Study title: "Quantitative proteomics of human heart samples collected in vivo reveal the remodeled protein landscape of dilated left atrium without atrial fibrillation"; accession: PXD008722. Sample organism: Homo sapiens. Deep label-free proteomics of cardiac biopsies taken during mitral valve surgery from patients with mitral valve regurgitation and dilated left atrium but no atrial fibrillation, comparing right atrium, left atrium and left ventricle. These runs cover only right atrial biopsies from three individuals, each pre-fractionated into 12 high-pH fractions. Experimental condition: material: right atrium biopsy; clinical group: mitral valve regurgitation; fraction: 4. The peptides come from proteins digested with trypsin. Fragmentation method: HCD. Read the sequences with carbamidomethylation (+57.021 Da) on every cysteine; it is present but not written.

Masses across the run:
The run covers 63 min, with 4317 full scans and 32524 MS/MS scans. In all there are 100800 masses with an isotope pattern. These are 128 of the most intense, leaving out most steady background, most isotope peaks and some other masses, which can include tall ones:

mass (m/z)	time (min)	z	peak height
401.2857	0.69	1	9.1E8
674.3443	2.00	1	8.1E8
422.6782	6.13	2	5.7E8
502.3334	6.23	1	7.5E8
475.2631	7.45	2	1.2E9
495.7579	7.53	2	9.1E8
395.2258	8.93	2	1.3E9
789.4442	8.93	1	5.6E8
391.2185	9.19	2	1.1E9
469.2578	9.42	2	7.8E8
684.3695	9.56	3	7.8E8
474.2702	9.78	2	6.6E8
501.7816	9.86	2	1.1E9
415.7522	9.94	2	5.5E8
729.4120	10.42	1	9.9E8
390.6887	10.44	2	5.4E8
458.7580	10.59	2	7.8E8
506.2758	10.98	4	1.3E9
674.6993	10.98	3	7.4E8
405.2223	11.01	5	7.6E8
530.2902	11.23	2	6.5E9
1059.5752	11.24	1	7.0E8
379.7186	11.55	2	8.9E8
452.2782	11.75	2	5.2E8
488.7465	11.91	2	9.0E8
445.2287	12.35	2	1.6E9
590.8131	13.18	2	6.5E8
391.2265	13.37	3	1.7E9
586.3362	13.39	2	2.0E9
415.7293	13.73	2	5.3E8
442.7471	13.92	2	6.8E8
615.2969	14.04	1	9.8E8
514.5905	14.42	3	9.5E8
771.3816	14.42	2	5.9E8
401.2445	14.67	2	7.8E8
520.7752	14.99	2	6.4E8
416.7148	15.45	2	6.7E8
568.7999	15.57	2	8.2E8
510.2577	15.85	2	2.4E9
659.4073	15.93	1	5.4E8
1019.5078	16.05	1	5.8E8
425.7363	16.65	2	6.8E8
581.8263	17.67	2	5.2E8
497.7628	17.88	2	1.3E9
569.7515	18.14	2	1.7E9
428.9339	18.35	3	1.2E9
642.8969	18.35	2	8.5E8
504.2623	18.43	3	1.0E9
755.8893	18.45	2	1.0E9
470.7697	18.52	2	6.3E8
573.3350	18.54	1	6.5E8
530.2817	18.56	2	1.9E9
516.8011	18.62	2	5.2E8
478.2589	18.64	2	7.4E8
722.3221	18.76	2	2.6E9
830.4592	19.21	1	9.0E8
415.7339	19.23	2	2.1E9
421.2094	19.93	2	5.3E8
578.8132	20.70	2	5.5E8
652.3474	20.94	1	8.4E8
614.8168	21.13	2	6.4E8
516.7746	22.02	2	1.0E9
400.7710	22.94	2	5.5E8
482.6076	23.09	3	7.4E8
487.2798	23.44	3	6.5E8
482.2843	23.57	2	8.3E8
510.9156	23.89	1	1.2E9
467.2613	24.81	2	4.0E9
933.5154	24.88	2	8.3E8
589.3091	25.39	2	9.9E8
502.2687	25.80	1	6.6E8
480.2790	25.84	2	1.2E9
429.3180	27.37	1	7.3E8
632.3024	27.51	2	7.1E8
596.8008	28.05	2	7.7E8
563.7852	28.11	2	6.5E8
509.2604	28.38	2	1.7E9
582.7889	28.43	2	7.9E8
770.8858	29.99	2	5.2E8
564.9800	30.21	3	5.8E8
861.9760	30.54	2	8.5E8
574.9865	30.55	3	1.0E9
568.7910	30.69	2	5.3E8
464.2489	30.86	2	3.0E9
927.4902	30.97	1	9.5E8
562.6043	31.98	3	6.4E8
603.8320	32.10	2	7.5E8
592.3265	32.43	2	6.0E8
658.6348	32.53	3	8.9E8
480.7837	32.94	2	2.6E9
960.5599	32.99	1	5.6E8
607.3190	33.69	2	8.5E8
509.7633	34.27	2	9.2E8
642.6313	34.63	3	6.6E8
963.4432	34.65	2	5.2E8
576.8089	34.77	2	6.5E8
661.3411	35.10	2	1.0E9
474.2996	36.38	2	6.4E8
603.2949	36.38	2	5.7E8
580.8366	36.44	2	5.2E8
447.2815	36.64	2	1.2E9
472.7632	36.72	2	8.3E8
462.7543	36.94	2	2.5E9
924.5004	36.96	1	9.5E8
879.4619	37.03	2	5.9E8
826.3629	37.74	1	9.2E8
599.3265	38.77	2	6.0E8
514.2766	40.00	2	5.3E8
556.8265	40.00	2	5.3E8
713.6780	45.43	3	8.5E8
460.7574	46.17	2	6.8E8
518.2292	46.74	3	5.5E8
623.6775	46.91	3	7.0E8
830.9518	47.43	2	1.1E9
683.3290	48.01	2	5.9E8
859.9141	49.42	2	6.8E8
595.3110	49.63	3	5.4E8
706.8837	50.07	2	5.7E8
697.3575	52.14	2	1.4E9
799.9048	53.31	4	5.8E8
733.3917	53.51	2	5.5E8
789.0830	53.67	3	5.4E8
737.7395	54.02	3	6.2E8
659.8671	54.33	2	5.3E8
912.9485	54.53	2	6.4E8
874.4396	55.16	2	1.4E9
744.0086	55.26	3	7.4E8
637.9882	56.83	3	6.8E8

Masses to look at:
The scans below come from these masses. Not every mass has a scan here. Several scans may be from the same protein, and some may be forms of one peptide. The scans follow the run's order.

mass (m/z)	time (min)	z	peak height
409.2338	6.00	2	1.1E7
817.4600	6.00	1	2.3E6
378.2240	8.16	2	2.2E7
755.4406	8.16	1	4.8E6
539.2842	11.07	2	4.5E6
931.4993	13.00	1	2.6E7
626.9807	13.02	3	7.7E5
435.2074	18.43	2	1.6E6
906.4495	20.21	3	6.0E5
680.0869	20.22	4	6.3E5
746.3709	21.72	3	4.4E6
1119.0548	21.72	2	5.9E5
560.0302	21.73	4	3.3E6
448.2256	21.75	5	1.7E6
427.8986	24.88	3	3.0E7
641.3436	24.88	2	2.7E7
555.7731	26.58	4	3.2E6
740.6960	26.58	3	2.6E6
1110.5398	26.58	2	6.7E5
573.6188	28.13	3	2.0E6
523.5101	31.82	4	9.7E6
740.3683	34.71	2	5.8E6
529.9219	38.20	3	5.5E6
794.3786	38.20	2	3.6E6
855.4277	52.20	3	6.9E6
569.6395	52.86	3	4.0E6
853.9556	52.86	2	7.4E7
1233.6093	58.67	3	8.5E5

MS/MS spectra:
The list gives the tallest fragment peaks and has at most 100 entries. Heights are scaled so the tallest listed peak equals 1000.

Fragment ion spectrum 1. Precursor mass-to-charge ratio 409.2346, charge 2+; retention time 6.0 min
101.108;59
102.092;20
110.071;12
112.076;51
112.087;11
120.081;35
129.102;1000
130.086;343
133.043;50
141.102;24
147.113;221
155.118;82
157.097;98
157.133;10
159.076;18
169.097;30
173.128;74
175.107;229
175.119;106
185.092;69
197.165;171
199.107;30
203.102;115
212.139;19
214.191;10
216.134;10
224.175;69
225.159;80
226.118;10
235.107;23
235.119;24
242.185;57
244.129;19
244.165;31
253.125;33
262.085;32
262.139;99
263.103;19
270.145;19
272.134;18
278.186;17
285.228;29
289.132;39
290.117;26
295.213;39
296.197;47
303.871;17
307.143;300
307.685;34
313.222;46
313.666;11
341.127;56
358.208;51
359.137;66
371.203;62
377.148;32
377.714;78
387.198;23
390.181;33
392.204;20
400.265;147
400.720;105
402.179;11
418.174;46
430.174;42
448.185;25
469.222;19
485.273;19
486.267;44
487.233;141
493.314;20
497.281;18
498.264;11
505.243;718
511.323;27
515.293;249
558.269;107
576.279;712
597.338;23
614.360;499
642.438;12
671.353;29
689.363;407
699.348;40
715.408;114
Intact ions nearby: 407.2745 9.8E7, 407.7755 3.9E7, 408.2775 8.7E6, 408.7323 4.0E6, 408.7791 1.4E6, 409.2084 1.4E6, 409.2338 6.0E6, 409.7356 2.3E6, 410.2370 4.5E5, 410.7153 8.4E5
ID: KLAPTCK (prob. 0.99)
From: Protein Niban 2 (NIBAN2, Q96TA1)
Assigned peaks:
ion	m/z
a1+	101.108
y1-H2O+	129.102
y1-NH3+	130.086
immonium C(cam)	133.043
int(AP-CO)	141.102
y1+	147.113
int(AP)	169.097
int(PT)	199.107
a2+	214.191
b2-H2O+	224.175
b2-NH3+	225.159
b2+	242.185
y4++	253.125
int(TC)	262.085
int(APT)	270.145
a3+	285.228
y2-H2O+	289.132
y2-NH3+	290.117
b3-H2O+	295.213
b3-NH3+	296.197
y2+	307.143
b3+	313.222
int(PTC-H2O)	341.127
int(PTC)	359.137
y3-H2O+	390.181
prec-NH3++	400.720
int(APTC)	430.174
y4-H2O+	487.233
b5-H2O+	493.314
y4+	505.243
b5+	511.323
y5-H2O+	558.269
y5+	576.279
b6+	671.353
y6+	689.363

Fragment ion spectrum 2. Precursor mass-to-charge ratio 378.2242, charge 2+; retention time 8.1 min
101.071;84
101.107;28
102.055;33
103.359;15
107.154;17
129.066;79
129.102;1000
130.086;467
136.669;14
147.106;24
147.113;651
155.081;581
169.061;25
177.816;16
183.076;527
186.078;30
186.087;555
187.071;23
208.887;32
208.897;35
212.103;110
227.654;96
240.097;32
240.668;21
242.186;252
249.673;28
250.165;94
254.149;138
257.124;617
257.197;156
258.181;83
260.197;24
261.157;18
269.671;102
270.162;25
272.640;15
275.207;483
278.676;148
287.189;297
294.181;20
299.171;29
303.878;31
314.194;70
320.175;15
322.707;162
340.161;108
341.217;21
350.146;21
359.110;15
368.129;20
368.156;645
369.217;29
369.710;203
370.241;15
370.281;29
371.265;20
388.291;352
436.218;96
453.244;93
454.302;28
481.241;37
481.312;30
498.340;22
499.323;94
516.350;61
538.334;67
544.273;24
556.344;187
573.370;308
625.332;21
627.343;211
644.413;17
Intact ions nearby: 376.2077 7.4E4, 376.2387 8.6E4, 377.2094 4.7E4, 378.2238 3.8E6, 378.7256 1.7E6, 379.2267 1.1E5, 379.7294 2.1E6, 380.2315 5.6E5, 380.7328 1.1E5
ID: (pyro)-QAGQIKK (prob. 0.99)
From: Caveolae-associated protein 1 (CAVIN1, Q6NZI2)
Assigned peaks:
ion	m/z
immonium Q	101.071
immonium K	101.107
int(AG)	129.066
y1-H2O+	129.102
y1-NH3+	130.086
y1+	147.113
a2+	155.081
b2+	183.076
int(GQ)	186.087
a3+	212.103
b3+	240.097
int(IK)	242.186
y4-NH3++	250.165
int(AGQ)	257.124
y2-H2O+	257.197
y2-NH3+	258.181
y2+	275.207
y5-NH3++	278.676
y5++	287.189
int(GQI)	299.171
y6-NH3++	314.194
y6++	322.707
a4+	340.161
b4-H2O+	350.146
b4+	368.156
prec-H2O++	369.217
prec-NH3++	369.710
int(QIK)	370.241
y3-H2O+	370.281
y3-NH3+	371.265
y3+	388.291
a5+	453.244
b5+	481.241
y4-H2O+	498.340
y4-NH3+	499.323
y4+	516.350
y5-NH3+	556.344
y5+	573.370
y6+	644.413

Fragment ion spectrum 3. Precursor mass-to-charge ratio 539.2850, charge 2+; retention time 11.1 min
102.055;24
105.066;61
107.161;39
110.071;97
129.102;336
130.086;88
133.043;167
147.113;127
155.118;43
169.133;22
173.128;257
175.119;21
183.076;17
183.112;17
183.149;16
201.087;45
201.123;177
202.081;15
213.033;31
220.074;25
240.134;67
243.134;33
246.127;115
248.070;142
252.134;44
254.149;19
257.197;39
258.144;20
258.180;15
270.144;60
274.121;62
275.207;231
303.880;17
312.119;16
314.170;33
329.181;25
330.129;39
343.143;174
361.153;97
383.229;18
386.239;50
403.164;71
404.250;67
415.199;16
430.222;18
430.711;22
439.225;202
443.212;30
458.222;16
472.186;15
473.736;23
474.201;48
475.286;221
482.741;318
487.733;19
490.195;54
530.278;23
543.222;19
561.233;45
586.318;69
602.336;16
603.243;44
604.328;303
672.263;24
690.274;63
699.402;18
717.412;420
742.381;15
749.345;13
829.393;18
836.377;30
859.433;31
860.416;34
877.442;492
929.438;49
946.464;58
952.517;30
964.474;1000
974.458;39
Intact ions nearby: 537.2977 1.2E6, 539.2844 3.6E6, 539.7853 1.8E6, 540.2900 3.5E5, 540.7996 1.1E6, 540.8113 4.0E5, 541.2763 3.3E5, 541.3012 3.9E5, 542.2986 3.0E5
ID: ISCLEAEKK (prob. 0.99)
From: Exocyst complex component 1 (EXOC1, Q9NV70)
Assigned peaks:
ion	m/z
immonium E	102.055
y1-H2O+	129.102
y1-NH3+	130.086
immonium C(cam)	133.043
y1+	147.113
a2+	173.128
int(EA-H2O)	183.076
b2-H2O+	183.112
int(EA)	201.087
b2+	201.123
int(SC-CO)	220.074
int(EK-H2O)	240.134
int(LE)	243.134
int(CL-CO)	246.127
int(SC)	248.070
y2-H2O+	257.197
int(EK)	258.144
y2-NH3+	258.180
int(CL)	274.121
y2+	275.207
int(EAE-H2O)	312.119
int(LEA)	314.170
int(AEK)	329.181
int(EAE)	330.129
b3-H2O+	343.143
b3+	361.153
y3-H2O+	386.239
int(CLE)	403.164
y3+	404.250
y7-H2O++	430.222
y7-NH3++	430.711
y7++	439.225
int(LEAE)	443.212
int(EAEK)	458.222
y8-H2O++	473.736
int(CLEA)	474.201
y4+	475.286
y8++	482.741
int(SCLE)	490.195
prec-H2O++	530.278
y5-H2O+	586.318
y5+	604.328
y6-H2O+	699.402
y6+	717.412
y7-H2O+	859.433
y7-NH3+	860.416
y7+	877.442
y8-H2O+	946.464
y8+	964.474

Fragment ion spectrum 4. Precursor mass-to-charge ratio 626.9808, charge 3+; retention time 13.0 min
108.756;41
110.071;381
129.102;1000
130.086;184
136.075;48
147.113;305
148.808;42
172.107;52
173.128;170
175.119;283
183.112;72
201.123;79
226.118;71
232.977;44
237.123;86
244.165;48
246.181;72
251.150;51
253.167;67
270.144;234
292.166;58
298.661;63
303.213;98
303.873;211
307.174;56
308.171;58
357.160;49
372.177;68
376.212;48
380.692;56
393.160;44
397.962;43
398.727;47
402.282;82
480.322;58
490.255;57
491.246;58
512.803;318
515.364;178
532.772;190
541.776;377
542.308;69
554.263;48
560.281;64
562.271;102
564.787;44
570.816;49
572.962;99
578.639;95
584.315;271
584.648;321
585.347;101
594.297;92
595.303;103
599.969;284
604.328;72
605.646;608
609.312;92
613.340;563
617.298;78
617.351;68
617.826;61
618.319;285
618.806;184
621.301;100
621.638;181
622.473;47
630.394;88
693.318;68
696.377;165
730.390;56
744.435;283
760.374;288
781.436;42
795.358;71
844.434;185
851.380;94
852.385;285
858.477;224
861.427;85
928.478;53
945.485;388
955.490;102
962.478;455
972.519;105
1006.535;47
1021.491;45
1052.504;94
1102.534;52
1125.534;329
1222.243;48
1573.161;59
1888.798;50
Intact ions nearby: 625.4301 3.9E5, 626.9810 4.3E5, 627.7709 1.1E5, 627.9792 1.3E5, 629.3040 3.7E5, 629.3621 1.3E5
ID: LRASNAM(ox)M(ox)NNNDLVRK (prob. 0.99)
From: Tropomodulin-1 (TMOD1, P28289)
Assigned peaks:
ion	m/z
y1-H2O+	129.102
y1-NH3+	130.086
y1+	147.113
b2-NH3+	253.167
b6-NH3++	298.661
y2+	303.213
b6++	307.174
b7-NH3++	372.177
b7++	380.692
y3+	402.282
y4+	515.364
b5+	542.308
y9++	560.281
a6+	585.347
prec-CH4SO+++	605.646
b6+	613.340
prec-NH3+++	621.301
prec-NH3+++ M+1	621.638
y5+	630.394
b7-CH4SO+	696.377
y6+	744.435
b7+	760.374
y7+	858.477
y8-NH3+	955.490
y8+	972.519
y9-NH3+	1102.534

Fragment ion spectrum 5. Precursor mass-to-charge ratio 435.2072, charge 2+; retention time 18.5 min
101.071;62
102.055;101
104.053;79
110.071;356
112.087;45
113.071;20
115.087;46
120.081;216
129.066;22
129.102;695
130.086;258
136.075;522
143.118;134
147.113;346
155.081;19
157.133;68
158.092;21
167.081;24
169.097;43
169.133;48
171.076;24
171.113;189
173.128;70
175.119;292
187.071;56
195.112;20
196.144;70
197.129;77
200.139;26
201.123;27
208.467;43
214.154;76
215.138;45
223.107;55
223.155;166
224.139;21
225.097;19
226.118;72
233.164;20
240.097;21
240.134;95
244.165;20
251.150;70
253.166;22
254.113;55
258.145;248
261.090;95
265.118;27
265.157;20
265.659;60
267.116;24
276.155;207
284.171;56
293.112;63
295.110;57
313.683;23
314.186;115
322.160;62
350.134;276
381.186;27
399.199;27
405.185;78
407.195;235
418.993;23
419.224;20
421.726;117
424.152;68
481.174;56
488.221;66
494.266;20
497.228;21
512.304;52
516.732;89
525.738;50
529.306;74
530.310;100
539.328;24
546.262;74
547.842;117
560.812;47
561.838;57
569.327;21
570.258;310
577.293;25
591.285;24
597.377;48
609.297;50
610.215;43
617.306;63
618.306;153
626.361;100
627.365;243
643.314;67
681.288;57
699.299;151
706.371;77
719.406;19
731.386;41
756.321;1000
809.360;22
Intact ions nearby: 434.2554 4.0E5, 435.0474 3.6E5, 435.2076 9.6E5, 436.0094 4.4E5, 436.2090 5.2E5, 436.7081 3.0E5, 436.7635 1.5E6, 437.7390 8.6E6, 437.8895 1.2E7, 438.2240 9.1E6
ID: LGEYMEK (prob. 0.99)
From: Protein Niban 2 (NIBAN2, Q96TA1)
Assigned peaks:
ion	m/z
immonium E	102.055
immonium M	104.053
y1-H2O+	129.102
y1-NH3+	130.086
immonium Y	136.075
a2+	143.118
y1+	147.113
b2+	171.113
y2-H2O+	258.145
y2+	276.155
int(GEY)	350.134
y3+	407.195
int(EYM)	424.152
int(GEYM)	481.174
y4+	570.258
y5-H2O+	681.288
y5+	699.299
y6+	756.321

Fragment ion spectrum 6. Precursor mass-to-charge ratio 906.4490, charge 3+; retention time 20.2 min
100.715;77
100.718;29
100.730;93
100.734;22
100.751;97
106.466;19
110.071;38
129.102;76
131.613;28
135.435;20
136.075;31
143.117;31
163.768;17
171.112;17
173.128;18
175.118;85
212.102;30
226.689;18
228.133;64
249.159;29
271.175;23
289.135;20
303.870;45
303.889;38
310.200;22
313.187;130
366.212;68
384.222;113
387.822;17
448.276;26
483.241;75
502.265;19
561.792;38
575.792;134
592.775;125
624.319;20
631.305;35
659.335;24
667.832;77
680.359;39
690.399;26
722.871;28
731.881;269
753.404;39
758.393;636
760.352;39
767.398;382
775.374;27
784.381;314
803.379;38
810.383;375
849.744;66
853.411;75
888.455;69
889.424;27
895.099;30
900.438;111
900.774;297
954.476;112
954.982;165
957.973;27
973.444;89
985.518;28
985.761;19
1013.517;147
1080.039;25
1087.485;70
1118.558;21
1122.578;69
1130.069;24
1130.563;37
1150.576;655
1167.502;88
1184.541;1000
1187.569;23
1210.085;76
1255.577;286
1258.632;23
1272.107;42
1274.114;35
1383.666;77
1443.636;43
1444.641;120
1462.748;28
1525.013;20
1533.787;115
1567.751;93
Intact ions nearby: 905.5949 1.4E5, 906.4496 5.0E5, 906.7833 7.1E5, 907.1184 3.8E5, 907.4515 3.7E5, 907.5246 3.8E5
ID: GLGACTSRPIHPSKAPNYPTEGNHR (prob. 0.99)
From: NIF3-like protein 1 (NIF3L1, Q9GZT8)
Assigned peaks:
ion	m/z
immonium H	110.071
immonium Y	136.075
a2+	143.117
b2+	171.112
y1+	175.118
int(PN)	212.102
b3+	228.133
int(PSK)	313.187
int(PSKA)	384.222
y4+	483.241
b11++	575.792
y10++	592.775
b12++	624.319
b13++	667.832
b14-H2O++	722.871
b14++	731.881
b15-H2O++	758.393
b15++	767.398
y14-H2O++	775.374
y14++	784.381
b8+	803.379
y7+	810.383
y23+++	849.744
b9+	900.438
prec-NH3+++	900.774
b18++	954.476
b18++ M+1	954.982
y17++	957.973
y8+	973.444
a10+	985.518
b10+	1013.517
y9+	1087.485
a11+	1122.578
y20++	1130.069
y20++ M+1	1130.563
b11+	1150.576
y10+	1184.541
y21++	1210.085
y11+	1255.577
b24++	1272.107
y23++	1274.114
y12+	1383.666
b14+	1462.748
b15+	1533.787
y14+	1567.751

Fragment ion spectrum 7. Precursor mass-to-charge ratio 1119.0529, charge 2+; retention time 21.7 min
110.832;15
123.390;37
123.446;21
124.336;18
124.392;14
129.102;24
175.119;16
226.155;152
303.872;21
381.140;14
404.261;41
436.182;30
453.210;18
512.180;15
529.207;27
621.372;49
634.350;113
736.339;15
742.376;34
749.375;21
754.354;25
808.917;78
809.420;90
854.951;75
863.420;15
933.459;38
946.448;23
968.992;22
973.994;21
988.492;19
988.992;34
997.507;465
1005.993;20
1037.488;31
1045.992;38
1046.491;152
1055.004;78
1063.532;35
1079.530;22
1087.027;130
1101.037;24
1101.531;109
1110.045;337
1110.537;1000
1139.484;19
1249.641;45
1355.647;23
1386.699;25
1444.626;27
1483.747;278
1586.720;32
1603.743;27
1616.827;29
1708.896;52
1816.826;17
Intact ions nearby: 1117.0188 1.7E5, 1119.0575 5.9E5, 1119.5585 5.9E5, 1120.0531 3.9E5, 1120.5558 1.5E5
ID: QDGPMPKPHSVSLNDTETRK (prob. 0.99)
From: Vesicle-associated membrane protein-associated protein A (VAPA, Q9P0L0)
Assigned peaks:
ion	m/z
y1-H2O+	129.102
int(PK)	226.155
b4-NH3+	381.140
y3+	404.261
b5-NH3+	512.180
b5+	529.207
y5+	634.350
b7-H2O+	736.339
y13++	742.376
y6+	749.375
b7+	754.354
y15++	854.951
y7+	863.420
y17++	968.992
y18-NH3++	988.992
y18++	997.507
b19-NH3++	1037.488
b19++	1045.992
y9+	1063.532
prec-H2O++	1110.045
prec-NH3++	1110.537
y11+	1249.641
y12+	1386.699
y13+	1483.747
b15-NH3+	1586.720
b15+	1603.743
y15+	1708.896
b17-NH3+	1816.826

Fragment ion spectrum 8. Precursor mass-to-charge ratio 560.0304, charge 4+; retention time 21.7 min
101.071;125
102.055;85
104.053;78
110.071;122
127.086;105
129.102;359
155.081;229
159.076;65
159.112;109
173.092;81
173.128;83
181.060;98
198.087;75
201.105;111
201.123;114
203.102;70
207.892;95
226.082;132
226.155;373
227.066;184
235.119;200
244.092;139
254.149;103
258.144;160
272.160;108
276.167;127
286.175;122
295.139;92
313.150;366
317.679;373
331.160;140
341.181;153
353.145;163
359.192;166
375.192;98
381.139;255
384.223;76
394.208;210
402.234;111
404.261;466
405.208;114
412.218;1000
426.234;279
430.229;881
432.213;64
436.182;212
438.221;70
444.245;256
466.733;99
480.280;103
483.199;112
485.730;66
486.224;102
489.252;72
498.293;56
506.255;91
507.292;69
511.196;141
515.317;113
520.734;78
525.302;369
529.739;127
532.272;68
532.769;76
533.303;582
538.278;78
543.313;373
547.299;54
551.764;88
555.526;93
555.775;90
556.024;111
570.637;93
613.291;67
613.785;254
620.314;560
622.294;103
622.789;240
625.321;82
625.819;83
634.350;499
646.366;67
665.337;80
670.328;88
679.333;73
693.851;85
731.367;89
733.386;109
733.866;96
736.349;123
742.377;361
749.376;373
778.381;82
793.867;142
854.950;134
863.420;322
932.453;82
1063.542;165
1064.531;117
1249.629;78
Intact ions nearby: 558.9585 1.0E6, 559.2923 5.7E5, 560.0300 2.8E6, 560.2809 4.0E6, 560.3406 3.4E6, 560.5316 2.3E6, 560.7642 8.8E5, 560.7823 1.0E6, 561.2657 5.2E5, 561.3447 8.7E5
Same neutral mass as scan 7, at another charge and at about the same time. Recurring here: that scan's y3+, y5+, y6+, y7+, y9+, y11+, y13++ and y15++.
ID: QDGPMPKPHSVSLNDTETRK (prob. 0.99)
From: Vesicle-associated membrane protein-associated protein A (VAPA, Q9P0L0)
Assigned peaks:
ion	m/z
a1+	101.071
immonium E	102.055
immonium M	104.053
immonium H	110.071
y1-H2O+	129.102
b2-H2O+	226.082
b2-NH3+	227.066
b2+	244.092
y5++	317.679
y6++	375.192
b4-NH3+	381.139
y3+	404.261
y7++	432.213
b9-H2O++	485.730
b9-NH3++	486.224
b5-H2O+	511.196
b10-NH3++	529.739
y9++	532.272
y4+	533.303
int(PKPHS)	547.299
prec-H2O++++	555.526
prec-NH3++++	555.775
prec-NH3++++ M+1	556.024
b12-H2O++	622.294
b12-NH3++	622.789
y11++	625.321
y11++ M+1	625.819
y5+	634.350
int(PKPHSV)	646.366
y18+++	665.337
b13-NH3++	679.333
y12++	693.851
y6-H2O+	731.367
y13-NH3++	733.866
b7-H2O+	736.349
y13++	742.377
y6+	749.376
b15-NH3++	793.867
y15++	854.950
y7+	863.420
y9+	1063.542
y11+	1249.629

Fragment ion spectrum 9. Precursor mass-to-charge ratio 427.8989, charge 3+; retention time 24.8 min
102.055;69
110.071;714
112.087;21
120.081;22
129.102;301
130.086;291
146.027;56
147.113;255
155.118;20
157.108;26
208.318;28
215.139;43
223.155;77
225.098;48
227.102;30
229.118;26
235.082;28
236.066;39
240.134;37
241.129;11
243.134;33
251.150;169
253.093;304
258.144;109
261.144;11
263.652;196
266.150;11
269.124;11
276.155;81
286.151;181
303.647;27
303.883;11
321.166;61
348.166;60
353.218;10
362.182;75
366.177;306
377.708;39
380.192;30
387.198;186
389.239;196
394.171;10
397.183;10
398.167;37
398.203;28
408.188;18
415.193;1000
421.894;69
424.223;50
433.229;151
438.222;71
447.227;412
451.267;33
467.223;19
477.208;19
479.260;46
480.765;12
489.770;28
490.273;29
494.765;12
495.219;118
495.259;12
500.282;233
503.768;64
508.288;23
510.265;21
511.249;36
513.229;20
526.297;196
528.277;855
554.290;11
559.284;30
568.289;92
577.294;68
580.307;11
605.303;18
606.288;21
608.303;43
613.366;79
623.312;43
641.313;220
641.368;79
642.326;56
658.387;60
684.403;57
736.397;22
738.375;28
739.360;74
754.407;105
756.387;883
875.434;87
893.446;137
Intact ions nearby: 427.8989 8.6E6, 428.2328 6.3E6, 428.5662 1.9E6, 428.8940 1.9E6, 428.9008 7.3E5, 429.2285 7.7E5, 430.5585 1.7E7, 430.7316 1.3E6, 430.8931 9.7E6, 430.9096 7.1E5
ID: REELLDHLEK (prob. 0.99)
From: Tropomodulin-1 (TMOD1, P28289)
Assigned peaks:
ion	m/z
immonium E	102.055
immonium H	110.071
immonium R-NH3	112.087
y1-H2O+	129.102
y1-NH3+	130.086
y1+	147.113
int(EL-CO)	215.139
int(HL-CO)	223.155
int(DH-CO)	225.098
int(LD)	229.118
int(EL)	243.134
int(HL)	251.150
int(DH)	253.093
y2-H2O+	258.144
y4++	263.652
b2-NH3+	269.124
y2+	276.155
b2+	286.151
y5++	321.166
int(HLE-H2O)	362.182
int(LDH)	366.177
y6++	377.708
int(HLE)	380.192
a3+	387.198
y3+	389.239
b3-H2O+	397.183
b3-NH3+	398.167
b3+	415.193
prec-H2O+++	421.894
b7-H2O++	438.222
b7++	447.227
int(LLDH)	479.260
y8-H2O++	489.770
y8-H2O++ M+1	490.273
b8-H2O++	494.765
int(DHLE)	495.219
b8-NH3++	495.259
a4+	500.282
b8++	503.768
y4-H2O+	508.288
b4-H2O+	510.265
b4-NH3+	511.249
y4+	526.297
b4+	528.277
y9-H2O++	554.290
b9-H2O++	559.284
b9++	568.289
y5-H2O+	623.312
y6-H2O+	736.397
b6-H2O+	738.375
b6-NH3+	739.360
y6+	754.407
b6+	756.387
b7-H2O+	875.434
b7+	893.446

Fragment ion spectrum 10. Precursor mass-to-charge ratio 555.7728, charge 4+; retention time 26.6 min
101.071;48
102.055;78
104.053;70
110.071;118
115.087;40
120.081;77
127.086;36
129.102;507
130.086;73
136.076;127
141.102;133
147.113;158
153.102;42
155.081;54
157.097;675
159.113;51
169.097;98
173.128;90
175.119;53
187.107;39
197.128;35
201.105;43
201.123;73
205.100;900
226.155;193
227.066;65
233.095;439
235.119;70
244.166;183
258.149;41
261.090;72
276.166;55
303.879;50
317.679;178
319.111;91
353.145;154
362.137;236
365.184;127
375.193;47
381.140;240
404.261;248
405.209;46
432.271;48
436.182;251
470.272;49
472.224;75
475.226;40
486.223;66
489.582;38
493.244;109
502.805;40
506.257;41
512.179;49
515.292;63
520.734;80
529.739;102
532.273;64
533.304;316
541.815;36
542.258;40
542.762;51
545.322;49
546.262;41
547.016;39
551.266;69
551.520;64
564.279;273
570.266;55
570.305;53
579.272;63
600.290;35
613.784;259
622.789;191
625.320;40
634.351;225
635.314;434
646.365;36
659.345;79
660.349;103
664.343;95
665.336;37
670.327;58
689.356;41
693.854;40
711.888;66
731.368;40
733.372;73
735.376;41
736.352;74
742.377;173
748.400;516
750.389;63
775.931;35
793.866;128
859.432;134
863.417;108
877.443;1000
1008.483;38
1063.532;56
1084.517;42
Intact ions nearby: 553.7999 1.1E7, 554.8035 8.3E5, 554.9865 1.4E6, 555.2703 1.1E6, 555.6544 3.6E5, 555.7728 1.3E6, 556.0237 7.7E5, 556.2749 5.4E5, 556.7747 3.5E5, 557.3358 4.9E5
Against scan 7, the neutral mass is about 17.03 Da lighter. The peaks in common include scan 7's y3+, y5+, y7+, y9+ and y13++. Shifted by that mass: scan 7's b5+ to 512.179.
ID: (pyro)-QDGPMPKPHSVSLNDTETRK (prob. 0.99)
From: Vesicle-associated membrane protein-associated protein A (VAPA, Q9P0L0)
Assigned peaks:
ion	m/z
immonium Q	101.071
immonium E	102.055
immonium M	104.053
immonium H	110.071
y1-H2O+	129.102
y1-NH3+	130.086
y1+	147.113
b2+	227.066
y4-H2O++	258.149
y5++	317.679
a4+	353.145
y6++	375.193
b4+	381.140
y3+	404.261
b9++	486.223
b5+	512.179
y4-H2O+	515.292
b10-H2O++	520.734
b10++	529.739
y9++	532.273
y4+	533.304
prec-H2O++++	551.266
prec-NH3++++	551.520
b11-H2O++	570.266
y15+++	570.305
b11++	579.272
b12-H2O++	613.784
b12++	622.789
y11++	625.320
y5+	634.351
int(PKPHSV)	646.365
y18+++	665.336
b13-H2O++	670.327
y12++	693.854
y6-H2O+	731.368
y13-H2O++	733.372
b14++	736.352
y13++	742.377
b15++	793.866
y7+	863.417
y9+	1063.532

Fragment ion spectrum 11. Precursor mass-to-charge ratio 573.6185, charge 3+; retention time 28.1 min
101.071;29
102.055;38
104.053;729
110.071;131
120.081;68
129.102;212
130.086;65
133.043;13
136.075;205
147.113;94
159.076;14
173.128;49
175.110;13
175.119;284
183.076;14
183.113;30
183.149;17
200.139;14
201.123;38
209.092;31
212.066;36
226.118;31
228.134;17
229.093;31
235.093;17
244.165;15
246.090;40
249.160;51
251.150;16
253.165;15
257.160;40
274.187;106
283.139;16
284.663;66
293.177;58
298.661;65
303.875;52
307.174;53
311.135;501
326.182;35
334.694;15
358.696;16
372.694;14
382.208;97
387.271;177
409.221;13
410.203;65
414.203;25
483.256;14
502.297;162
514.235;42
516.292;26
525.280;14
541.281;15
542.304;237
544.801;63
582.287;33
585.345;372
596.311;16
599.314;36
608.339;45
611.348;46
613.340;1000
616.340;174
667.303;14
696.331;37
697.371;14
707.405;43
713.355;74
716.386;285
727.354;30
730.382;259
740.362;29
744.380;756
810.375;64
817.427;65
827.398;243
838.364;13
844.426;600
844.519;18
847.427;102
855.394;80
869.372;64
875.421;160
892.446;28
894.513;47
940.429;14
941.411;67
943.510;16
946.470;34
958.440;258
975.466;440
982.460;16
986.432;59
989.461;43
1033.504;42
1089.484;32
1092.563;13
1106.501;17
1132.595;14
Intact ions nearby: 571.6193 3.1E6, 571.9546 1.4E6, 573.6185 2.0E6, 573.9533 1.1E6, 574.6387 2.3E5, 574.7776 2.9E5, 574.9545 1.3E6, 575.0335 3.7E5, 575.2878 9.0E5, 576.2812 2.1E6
Compared with scan 4, this peptide measures about 160.09 Da lighter. Shared peaks include scan 4's b5+, b6+ and b6++.
ID: LRASNAMMNNNDLVR (prob. 0.99)
From: Tropomodulin-1 (TMOD1, P28289)
Assigned peaks:
ion	m/z
immonium M	104.053
int(AS)	159.076
y1+	175.119
int(NN)	229.093
int(MN)	246.090
b2-NH3+	253.165
y2-NH3+	257.160
y2+	274.187
b6-NH3++	298.661
b6++	307.174
b7++	372.694
y3+	387.271
y7-NH3++	414.203
y4+	502.297
b5-NH3+	525.280
b5+	542.304
a6+	585.345
b6-NH3+	596.311
y5-NH3+	599.314
b6+	613.340
y5+	616.340
y6-NH3+	713.355
a7+	716.386
b7-NH3+	727.354
y6+	730.382
b7+	744.380
y7-NH3+	827.398
y7+	844.426
a8+	847.427
b8+	875.421
y8-NH3+	958.440
y8+	975.466
b9+	989.461
y9-NH3+	1089.484
y9+	1106.501

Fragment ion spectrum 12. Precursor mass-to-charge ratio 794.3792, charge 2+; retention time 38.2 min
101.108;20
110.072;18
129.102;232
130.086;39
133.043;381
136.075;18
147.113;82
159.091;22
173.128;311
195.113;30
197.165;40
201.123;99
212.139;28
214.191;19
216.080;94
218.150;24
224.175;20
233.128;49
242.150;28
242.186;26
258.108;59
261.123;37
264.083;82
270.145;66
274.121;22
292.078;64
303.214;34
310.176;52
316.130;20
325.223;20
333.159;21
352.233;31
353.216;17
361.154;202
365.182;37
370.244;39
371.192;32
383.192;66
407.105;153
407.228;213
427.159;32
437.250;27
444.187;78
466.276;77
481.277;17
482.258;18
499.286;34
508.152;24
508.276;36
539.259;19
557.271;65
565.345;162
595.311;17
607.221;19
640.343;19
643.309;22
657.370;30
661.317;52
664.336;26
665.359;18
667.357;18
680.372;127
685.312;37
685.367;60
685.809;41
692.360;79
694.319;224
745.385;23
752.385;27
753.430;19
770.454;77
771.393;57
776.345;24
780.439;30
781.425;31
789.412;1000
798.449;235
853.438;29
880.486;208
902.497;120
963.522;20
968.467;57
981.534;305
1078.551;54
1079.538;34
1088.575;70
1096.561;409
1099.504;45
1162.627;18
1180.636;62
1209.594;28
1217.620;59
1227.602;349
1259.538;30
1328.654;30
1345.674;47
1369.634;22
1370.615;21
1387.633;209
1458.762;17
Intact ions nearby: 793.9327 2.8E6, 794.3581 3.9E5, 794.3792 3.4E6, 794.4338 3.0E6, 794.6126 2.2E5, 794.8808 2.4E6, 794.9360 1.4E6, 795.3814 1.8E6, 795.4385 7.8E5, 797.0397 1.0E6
ID: SLCMDTSLDVYRK (prob. 0.99)
From: Dehydrogenase/reductase SDR family member 7 (DHRS7, Q9Y394)
Assigned peaks:
ion	m/z
immonium K	101.108
y1-H2O+	129.102
y1-NH3+	130.086
immonium C(cam)	133.043
immonium Y	136.075
y1+	147.113
a2+	173.128
b2+	201.123
y2+	303.214
a3+	333.159
b3+	361.154
int(CMD)	407.105
y3+	466.276
int(CMDT)	508.152
y4+	565.345
b5+	607.221
y5+	680.372
y11-H2O++	685.312
y11-NH3++	685.809
y11++	694.319
y7+	880.486
y8-H2O+	963.522
y8+	981.534
y9-H2O+	1078.551
y9-NH3+	1079.538
y9+	1096.561
y10-H2O+	1209.594
y10+	1227.602
y11-H2O+	1369.634
y11-NH3+	1370.615
y11+	1387.633
Another precursor seems to contribute: KIQEWIPPSTPYK (2+), giving b2+ 242.186, y2+ 310.176, b3+ 370.244, y3+ 407.228, b4+ 499.286, y4+ 508.276, y5+ 595.311, b5+ 685.367, y6+ 692.360, y7+ 789.412, b6+ 798.449, y8+ 902.497, y9+ 1088.575, b10+ 1180.636, y10+ 1217.620, y11+ 1345.674, y12+ 1458.762

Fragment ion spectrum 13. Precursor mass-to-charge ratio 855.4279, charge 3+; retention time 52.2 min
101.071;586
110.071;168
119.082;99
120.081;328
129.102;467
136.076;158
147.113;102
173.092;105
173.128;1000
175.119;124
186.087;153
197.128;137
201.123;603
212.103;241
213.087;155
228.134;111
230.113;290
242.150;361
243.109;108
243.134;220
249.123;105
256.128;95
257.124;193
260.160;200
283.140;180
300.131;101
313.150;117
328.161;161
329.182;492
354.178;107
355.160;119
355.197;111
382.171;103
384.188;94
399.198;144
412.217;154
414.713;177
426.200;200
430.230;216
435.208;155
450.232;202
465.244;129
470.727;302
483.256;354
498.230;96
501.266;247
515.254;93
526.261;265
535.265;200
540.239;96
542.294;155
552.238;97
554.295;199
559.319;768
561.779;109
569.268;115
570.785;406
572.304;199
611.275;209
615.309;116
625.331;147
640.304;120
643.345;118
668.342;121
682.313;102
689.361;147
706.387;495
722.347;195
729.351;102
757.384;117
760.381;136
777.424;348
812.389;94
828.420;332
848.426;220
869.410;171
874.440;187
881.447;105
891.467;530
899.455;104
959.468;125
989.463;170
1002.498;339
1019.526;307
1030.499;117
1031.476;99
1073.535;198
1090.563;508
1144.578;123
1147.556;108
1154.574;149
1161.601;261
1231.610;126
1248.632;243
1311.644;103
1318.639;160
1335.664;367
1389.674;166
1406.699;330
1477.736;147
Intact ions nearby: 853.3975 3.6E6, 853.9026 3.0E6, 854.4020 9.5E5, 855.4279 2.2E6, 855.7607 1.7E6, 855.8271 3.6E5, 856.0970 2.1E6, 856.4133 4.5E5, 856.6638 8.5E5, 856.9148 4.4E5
ID: TVQTAAANAASTAASSAAQNAFKGNQI (prob. 0.99)
From: Secretory carrier-associated membrane protein 1 (SCAMP1, O15126)
Assigned peaks:
ion	m/z
immonium Q	101.071
immonium F	120.081
int(TA)	173.092
a2+	173.128
int(AN)	186.087
b2+	201.123
int(QT-H2O)	212.103
int(VQ)	228.134
int(QT)	230.113
y2-H2O+	242.150
int(QN)	243.109
y2-NH3+	243.134
int(AAN)	257.124
y2+	260.160
int(GNQ)	300.131
int(AAAN)	328.161
b3+	329.182
b4-H2O+	412.217
b4+	430.230
b5-H2O+	483.256
b5+	501.266
y5-NH3+	542.294
b6-H2O+	554.295
y5+	559.319
b6+	572.304
b7-H2O+	625.331
b7+	643.345
y13++	668.342
y6-NH3+	689.361
y6+	706.387
b8+	757.384
y7+	777.424
b9+	828.420
y8-NH3+	874.440
b10-H2O+	881.447
y8+	891.467
b10+	899.455
y9-NH3+	1002.498
y9+	1019.526
y10-NH3+	1073.535
y10+	1090.563
y11-NH3+	1144.578
y11+	1161.601
y12-NH3+	1231.610
y12+	1248.632
y13-NH3+	1318.639
y13+	1335.664
y14-NH3+	1389.674
y14+	1406.699
y15+	1477.736

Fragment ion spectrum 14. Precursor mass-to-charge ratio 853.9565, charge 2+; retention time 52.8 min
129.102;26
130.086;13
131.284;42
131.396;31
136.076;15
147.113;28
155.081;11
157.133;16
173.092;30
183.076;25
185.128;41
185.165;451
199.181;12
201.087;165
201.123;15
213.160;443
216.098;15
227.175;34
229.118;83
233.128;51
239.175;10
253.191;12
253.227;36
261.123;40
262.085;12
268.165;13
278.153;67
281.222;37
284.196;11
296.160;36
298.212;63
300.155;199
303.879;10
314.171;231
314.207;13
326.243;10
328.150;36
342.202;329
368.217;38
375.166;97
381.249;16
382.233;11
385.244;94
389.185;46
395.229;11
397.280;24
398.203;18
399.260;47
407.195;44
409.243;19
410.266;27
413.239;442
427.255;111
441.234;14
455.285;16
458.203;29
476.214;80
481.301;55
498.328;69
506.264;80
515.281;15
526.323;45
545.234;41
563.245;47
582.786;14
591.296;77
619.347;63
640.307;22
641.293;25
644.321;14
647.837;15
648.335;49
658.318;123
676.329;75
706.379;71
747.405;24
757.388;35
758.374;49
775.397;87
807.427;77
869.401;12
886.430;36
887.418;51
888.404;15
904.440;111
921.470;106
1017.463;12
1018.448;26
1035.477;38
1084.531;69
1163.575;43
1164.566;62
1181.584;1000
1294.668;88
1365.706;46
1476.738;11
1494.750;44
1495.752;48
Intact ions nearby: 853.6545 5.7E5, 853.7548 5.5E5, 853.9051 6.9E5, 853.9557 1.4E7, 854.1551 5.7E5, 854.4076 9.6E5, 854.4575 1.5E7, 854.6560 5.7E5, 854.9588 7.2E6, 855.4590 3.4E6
ID: LVEALPYNTSLVEMK (prob. 0.99)
From: Tropomodulin-1 (TMOD1, P28289)
Assigned peaks:
ion	m/z
y1-H2O+	129.102
y1-NH3+	130.086
immonium Y	136.076
y1+	147.113
int(AL-CO)	157.133
int(EA-CO)	173.092
int(EA-H2O)	183.076
int(AL)	185.128
a2+	185.165
int(EA)	201.087
int(SL)	201.123
b2+	213.160
int(NT)	216.098
int(VE)	229.118
y2-NH3+	261.123
y2+	278.153
int(EAL-H2O)	296.160
int(VEA)	300.155
int(EAL)	314.171
a3+	314.207
b3+	342.202
int(PYN)	375.166
a4+	385.244
y3-H2O+	389.185
b4-H2O+	395.229
y3+	407.195
b4+	413.239
int(PYNT)	476.214
a5+	498.328
y4+	506.264
b5+	526.323
int(PYNTS)	563.245
y10-NH3++	582.786
y10++	591.296
y5+	619.347
y11++	647.837
int(PYNTSL)	676.329
y6+	706.379
y7+	807.427
y8-NH3+	904.440
y8+	921.470
y9+	1084.531
y10-H2O+	1163.575
y10-NH3+	1164.566
y10+	1181.584
y11+	1294.668
y12+	1365.706
y13-H2O+	1476.738
y13+	1494.750
y13+ M+1	1495.752

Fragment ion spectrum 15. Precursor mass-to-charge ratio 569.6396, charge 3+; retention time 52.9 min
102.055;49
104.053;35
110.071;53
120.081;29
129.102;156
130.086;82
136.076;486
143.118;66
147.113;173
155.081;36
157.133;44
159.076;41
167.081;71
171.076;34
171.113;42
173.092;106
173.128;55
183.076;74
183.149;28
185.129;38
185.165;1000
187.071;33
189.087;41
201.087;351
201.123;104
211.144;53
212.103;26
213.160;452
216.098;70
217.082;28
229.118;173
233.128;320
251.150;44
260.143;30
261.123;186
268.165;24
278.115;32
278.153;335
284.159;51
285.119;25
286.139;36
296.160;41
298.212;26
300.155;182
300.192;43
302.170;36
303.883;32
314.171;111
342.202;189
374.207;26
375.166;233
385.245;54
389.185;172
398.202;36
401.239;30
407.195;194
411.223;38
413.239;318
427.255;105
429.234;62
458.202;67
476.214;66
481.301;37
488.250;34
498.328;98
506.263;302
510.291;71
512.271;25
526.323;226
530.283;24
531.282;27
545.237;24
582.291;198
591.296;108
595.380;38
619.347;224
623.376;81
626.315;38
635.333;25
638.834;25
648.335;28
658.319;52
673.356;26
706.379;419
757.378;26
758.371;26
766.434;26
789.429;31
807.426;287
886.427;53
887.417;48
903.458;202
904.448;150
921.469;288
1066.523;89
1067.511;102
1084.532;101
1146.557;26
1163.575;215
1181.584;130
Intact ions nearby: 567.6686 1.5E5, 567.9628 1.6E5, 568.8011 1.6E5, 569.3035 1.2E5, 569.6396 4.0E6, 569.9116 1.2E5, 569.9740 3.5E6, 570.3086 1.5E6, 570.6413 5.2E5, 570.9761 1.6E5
Same neutral mass as scan 14, in a different charge state and at about the same time. Recurring here: scan 14's y4+, y5+, y6+, y7+, y8+, y9+, y10+ and y10++.
ID: LVEALPYNTSLVEMK (prob. 0.99)
From: Tropomodulin-1 (TMOD1, P28289)
Assigned peaks:
ion	m/z
immonium E	102.055
immonium M	104.053
y1-H2O+	129.102
y1-NH3+	130.086
immonium Y	136.076
y1+	147.113
int(AL-CO)	157.133
int(TS-H2O)	171.076
int(EA-CO)	173.092
int(SL-CO)	173.128
int(EA-H2O)	183.076
int(LP-CO)	183.149
int(AL)	185.129
a2+	185.165
int(TS)	189.087
int(EA)	201.087
int(SL)	201.123
int(LP)	211.144
b2+	213.160
int(NT)	216.098
int(VE)	229.118
y2-H2O+	260.143
y2-NH3+	261.123
int(YN)	278.115
y2+	278.153
int(TSL-H2O)	284.159
int(EAL-H2O)	296.160
int(VEA)	300.155
int(SLV)	300.192
int(TSL)	302.170
int(EAL)	314.171
b3+	342.202
int(LPY)	374.207
int(PYN)	375.166
a4+	385.245
y3-H2O+	389.185
int(TSLV)	401.239
y3+	407.195
int(EALP)	411.223
b4+	413.239
int(SLVE)	429.234
int(PYNT)	476.214
y4-H2O+	488.250
a5+	498.328
y4+	506.263
b5+	526.323
y10-H2O++	582.291
y10++	591.296
a6+	595.380
y5+	619.347
b6+	623.376
y11-H2O++	638.834
y6+	706.379
y7+	807.426
y8-H2O+	903.458
y8-NH3+	904.448
y8+	921.469
y9-H2O+	1066.523
y9-NH3+	1067.511
y9+	1084.532
y10-H2O+	1163.575
y10+	1181.584

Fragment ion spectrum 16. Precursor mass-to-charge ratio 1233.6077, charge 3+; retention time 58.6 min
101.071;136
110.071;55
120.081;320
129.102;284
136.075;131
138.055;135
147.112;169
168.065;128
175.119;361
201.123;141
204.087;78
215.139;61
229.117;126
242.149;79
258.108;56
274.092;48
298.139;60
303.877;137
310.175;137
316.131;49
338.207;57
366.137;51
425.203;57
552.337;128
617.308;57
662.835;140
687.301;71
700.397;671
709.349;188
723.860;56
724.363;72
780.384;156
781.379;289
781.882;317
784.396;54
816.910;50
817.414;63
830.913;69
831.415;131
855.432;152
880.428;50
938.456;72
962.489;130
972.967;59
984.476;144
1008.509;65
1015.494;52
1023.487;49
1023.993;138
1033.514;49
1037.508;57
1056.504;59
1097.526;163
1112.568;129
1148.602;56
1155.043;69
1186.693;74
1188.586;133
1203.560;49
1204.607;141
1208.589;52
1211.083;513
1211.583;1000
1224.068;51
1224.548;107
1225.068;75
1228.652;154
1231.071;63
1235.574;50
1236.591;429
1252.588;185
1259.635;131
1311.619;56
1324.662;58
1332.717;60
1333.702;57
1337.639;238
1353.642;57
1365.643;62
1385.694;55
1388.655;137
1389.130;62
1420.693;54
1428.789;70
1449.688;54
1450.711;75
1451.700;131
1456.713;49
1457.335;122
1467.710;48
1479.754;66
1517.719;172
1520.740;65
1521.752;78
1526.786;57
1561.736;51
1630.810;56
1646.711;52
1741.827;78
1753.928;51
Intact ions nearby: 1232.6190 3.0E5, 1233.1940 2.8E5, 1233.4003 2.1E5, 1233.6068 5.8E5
ID: no peptide assigned

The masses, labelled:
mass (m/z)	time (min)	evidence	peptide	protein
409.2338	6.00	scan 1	KLAPTCK	NIBAN2
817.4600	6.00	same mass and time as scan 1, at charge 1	KLAPTCK	NIBAN2
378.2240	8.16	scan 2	(pyro)-QAGQIKK	CAVIN1
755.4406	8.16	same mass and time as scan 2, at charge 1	(pyro)-QAGQIKK	CAVIN1
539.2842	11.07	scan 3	ISCLEAEKK	EXOC1
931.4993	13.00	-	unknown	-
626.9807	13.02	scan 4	LRASNAM(ox)M(ox)NNNDLVRK	TMOD1
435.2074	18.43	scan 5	LGEYMEK	NIBAN2
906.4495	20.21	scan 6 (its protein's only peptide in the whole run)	GLGACTSRPIHPSKAPNYPTEGNHR	NIF3L1 (rests on one peptide)
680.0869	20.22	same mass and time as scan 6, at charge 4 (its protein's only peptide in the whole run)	GLGACTSRPIHPSKAPNYPTEGNHR	NIF3L1 (rests on one peptide)
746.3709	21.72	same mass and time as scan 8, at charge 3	QDGPMPKPHSVSLNDTETRK	VAPA
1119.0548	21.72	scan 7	QDGPMPKPHSVSLNDTETRK	VAPA
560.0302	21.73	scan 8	QDGPMPKPHSVSLNDTETRK	VAPA
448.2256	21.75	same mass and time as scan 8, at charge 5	QDGPMPKPHSVSLNDTETRK	VAPA
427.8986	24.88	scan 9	REELLDHLEK	TMOD1
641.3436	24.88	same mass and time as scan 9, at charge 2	REELLDHLEK	TMOD1
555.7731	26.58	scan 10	(pyro)-QDGPMPKPHSVSLNDTETRK	VAPA
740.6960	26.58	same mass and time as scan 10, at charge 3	(pyro)-QDGPMPKPHSVSLNDTETRK	VAPA
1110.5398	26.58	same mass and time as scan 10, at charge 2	(pyro)-QDGPMPKPHSVSLNDTETRK	VAPA
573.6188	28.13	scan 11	LRASNAMMNNNDLVR	TMOD1
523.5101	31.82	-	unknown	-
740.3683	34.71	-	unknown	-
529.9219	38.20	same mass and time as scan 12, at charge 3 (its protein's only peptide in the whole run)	SLCMDTSLDVYRK	DHRS7 (rests on one peptide)
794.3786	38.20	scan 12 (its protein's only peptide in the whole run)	SLCMDTSLDVYRK	DHRS7 (rests on one peptide)
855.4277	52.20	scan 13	TVQTAAANAASTAASSAAQNAFKGNQI	SCAMP1
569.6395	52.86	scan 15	LVEALPYNTSLVEMK	TMOD1
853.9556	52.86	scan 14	LVEALPYNTSLVEMK	TMOD1
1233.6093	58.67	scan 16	unknown	-

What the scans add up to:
- Scans 1 and 5: 2 peptides of Protein Niban 2 (NIBAN2, Q96TA1). These scans cover residues 385-391 and 507-513 of its 746 residues.
- Scans 4, 9, 11, 14 and 15: 4 peptides of Tropomodulin-1 (TMOD1, P28289). These scans cover residues 64-73, 272-286 and 326-341 of its 359 residues.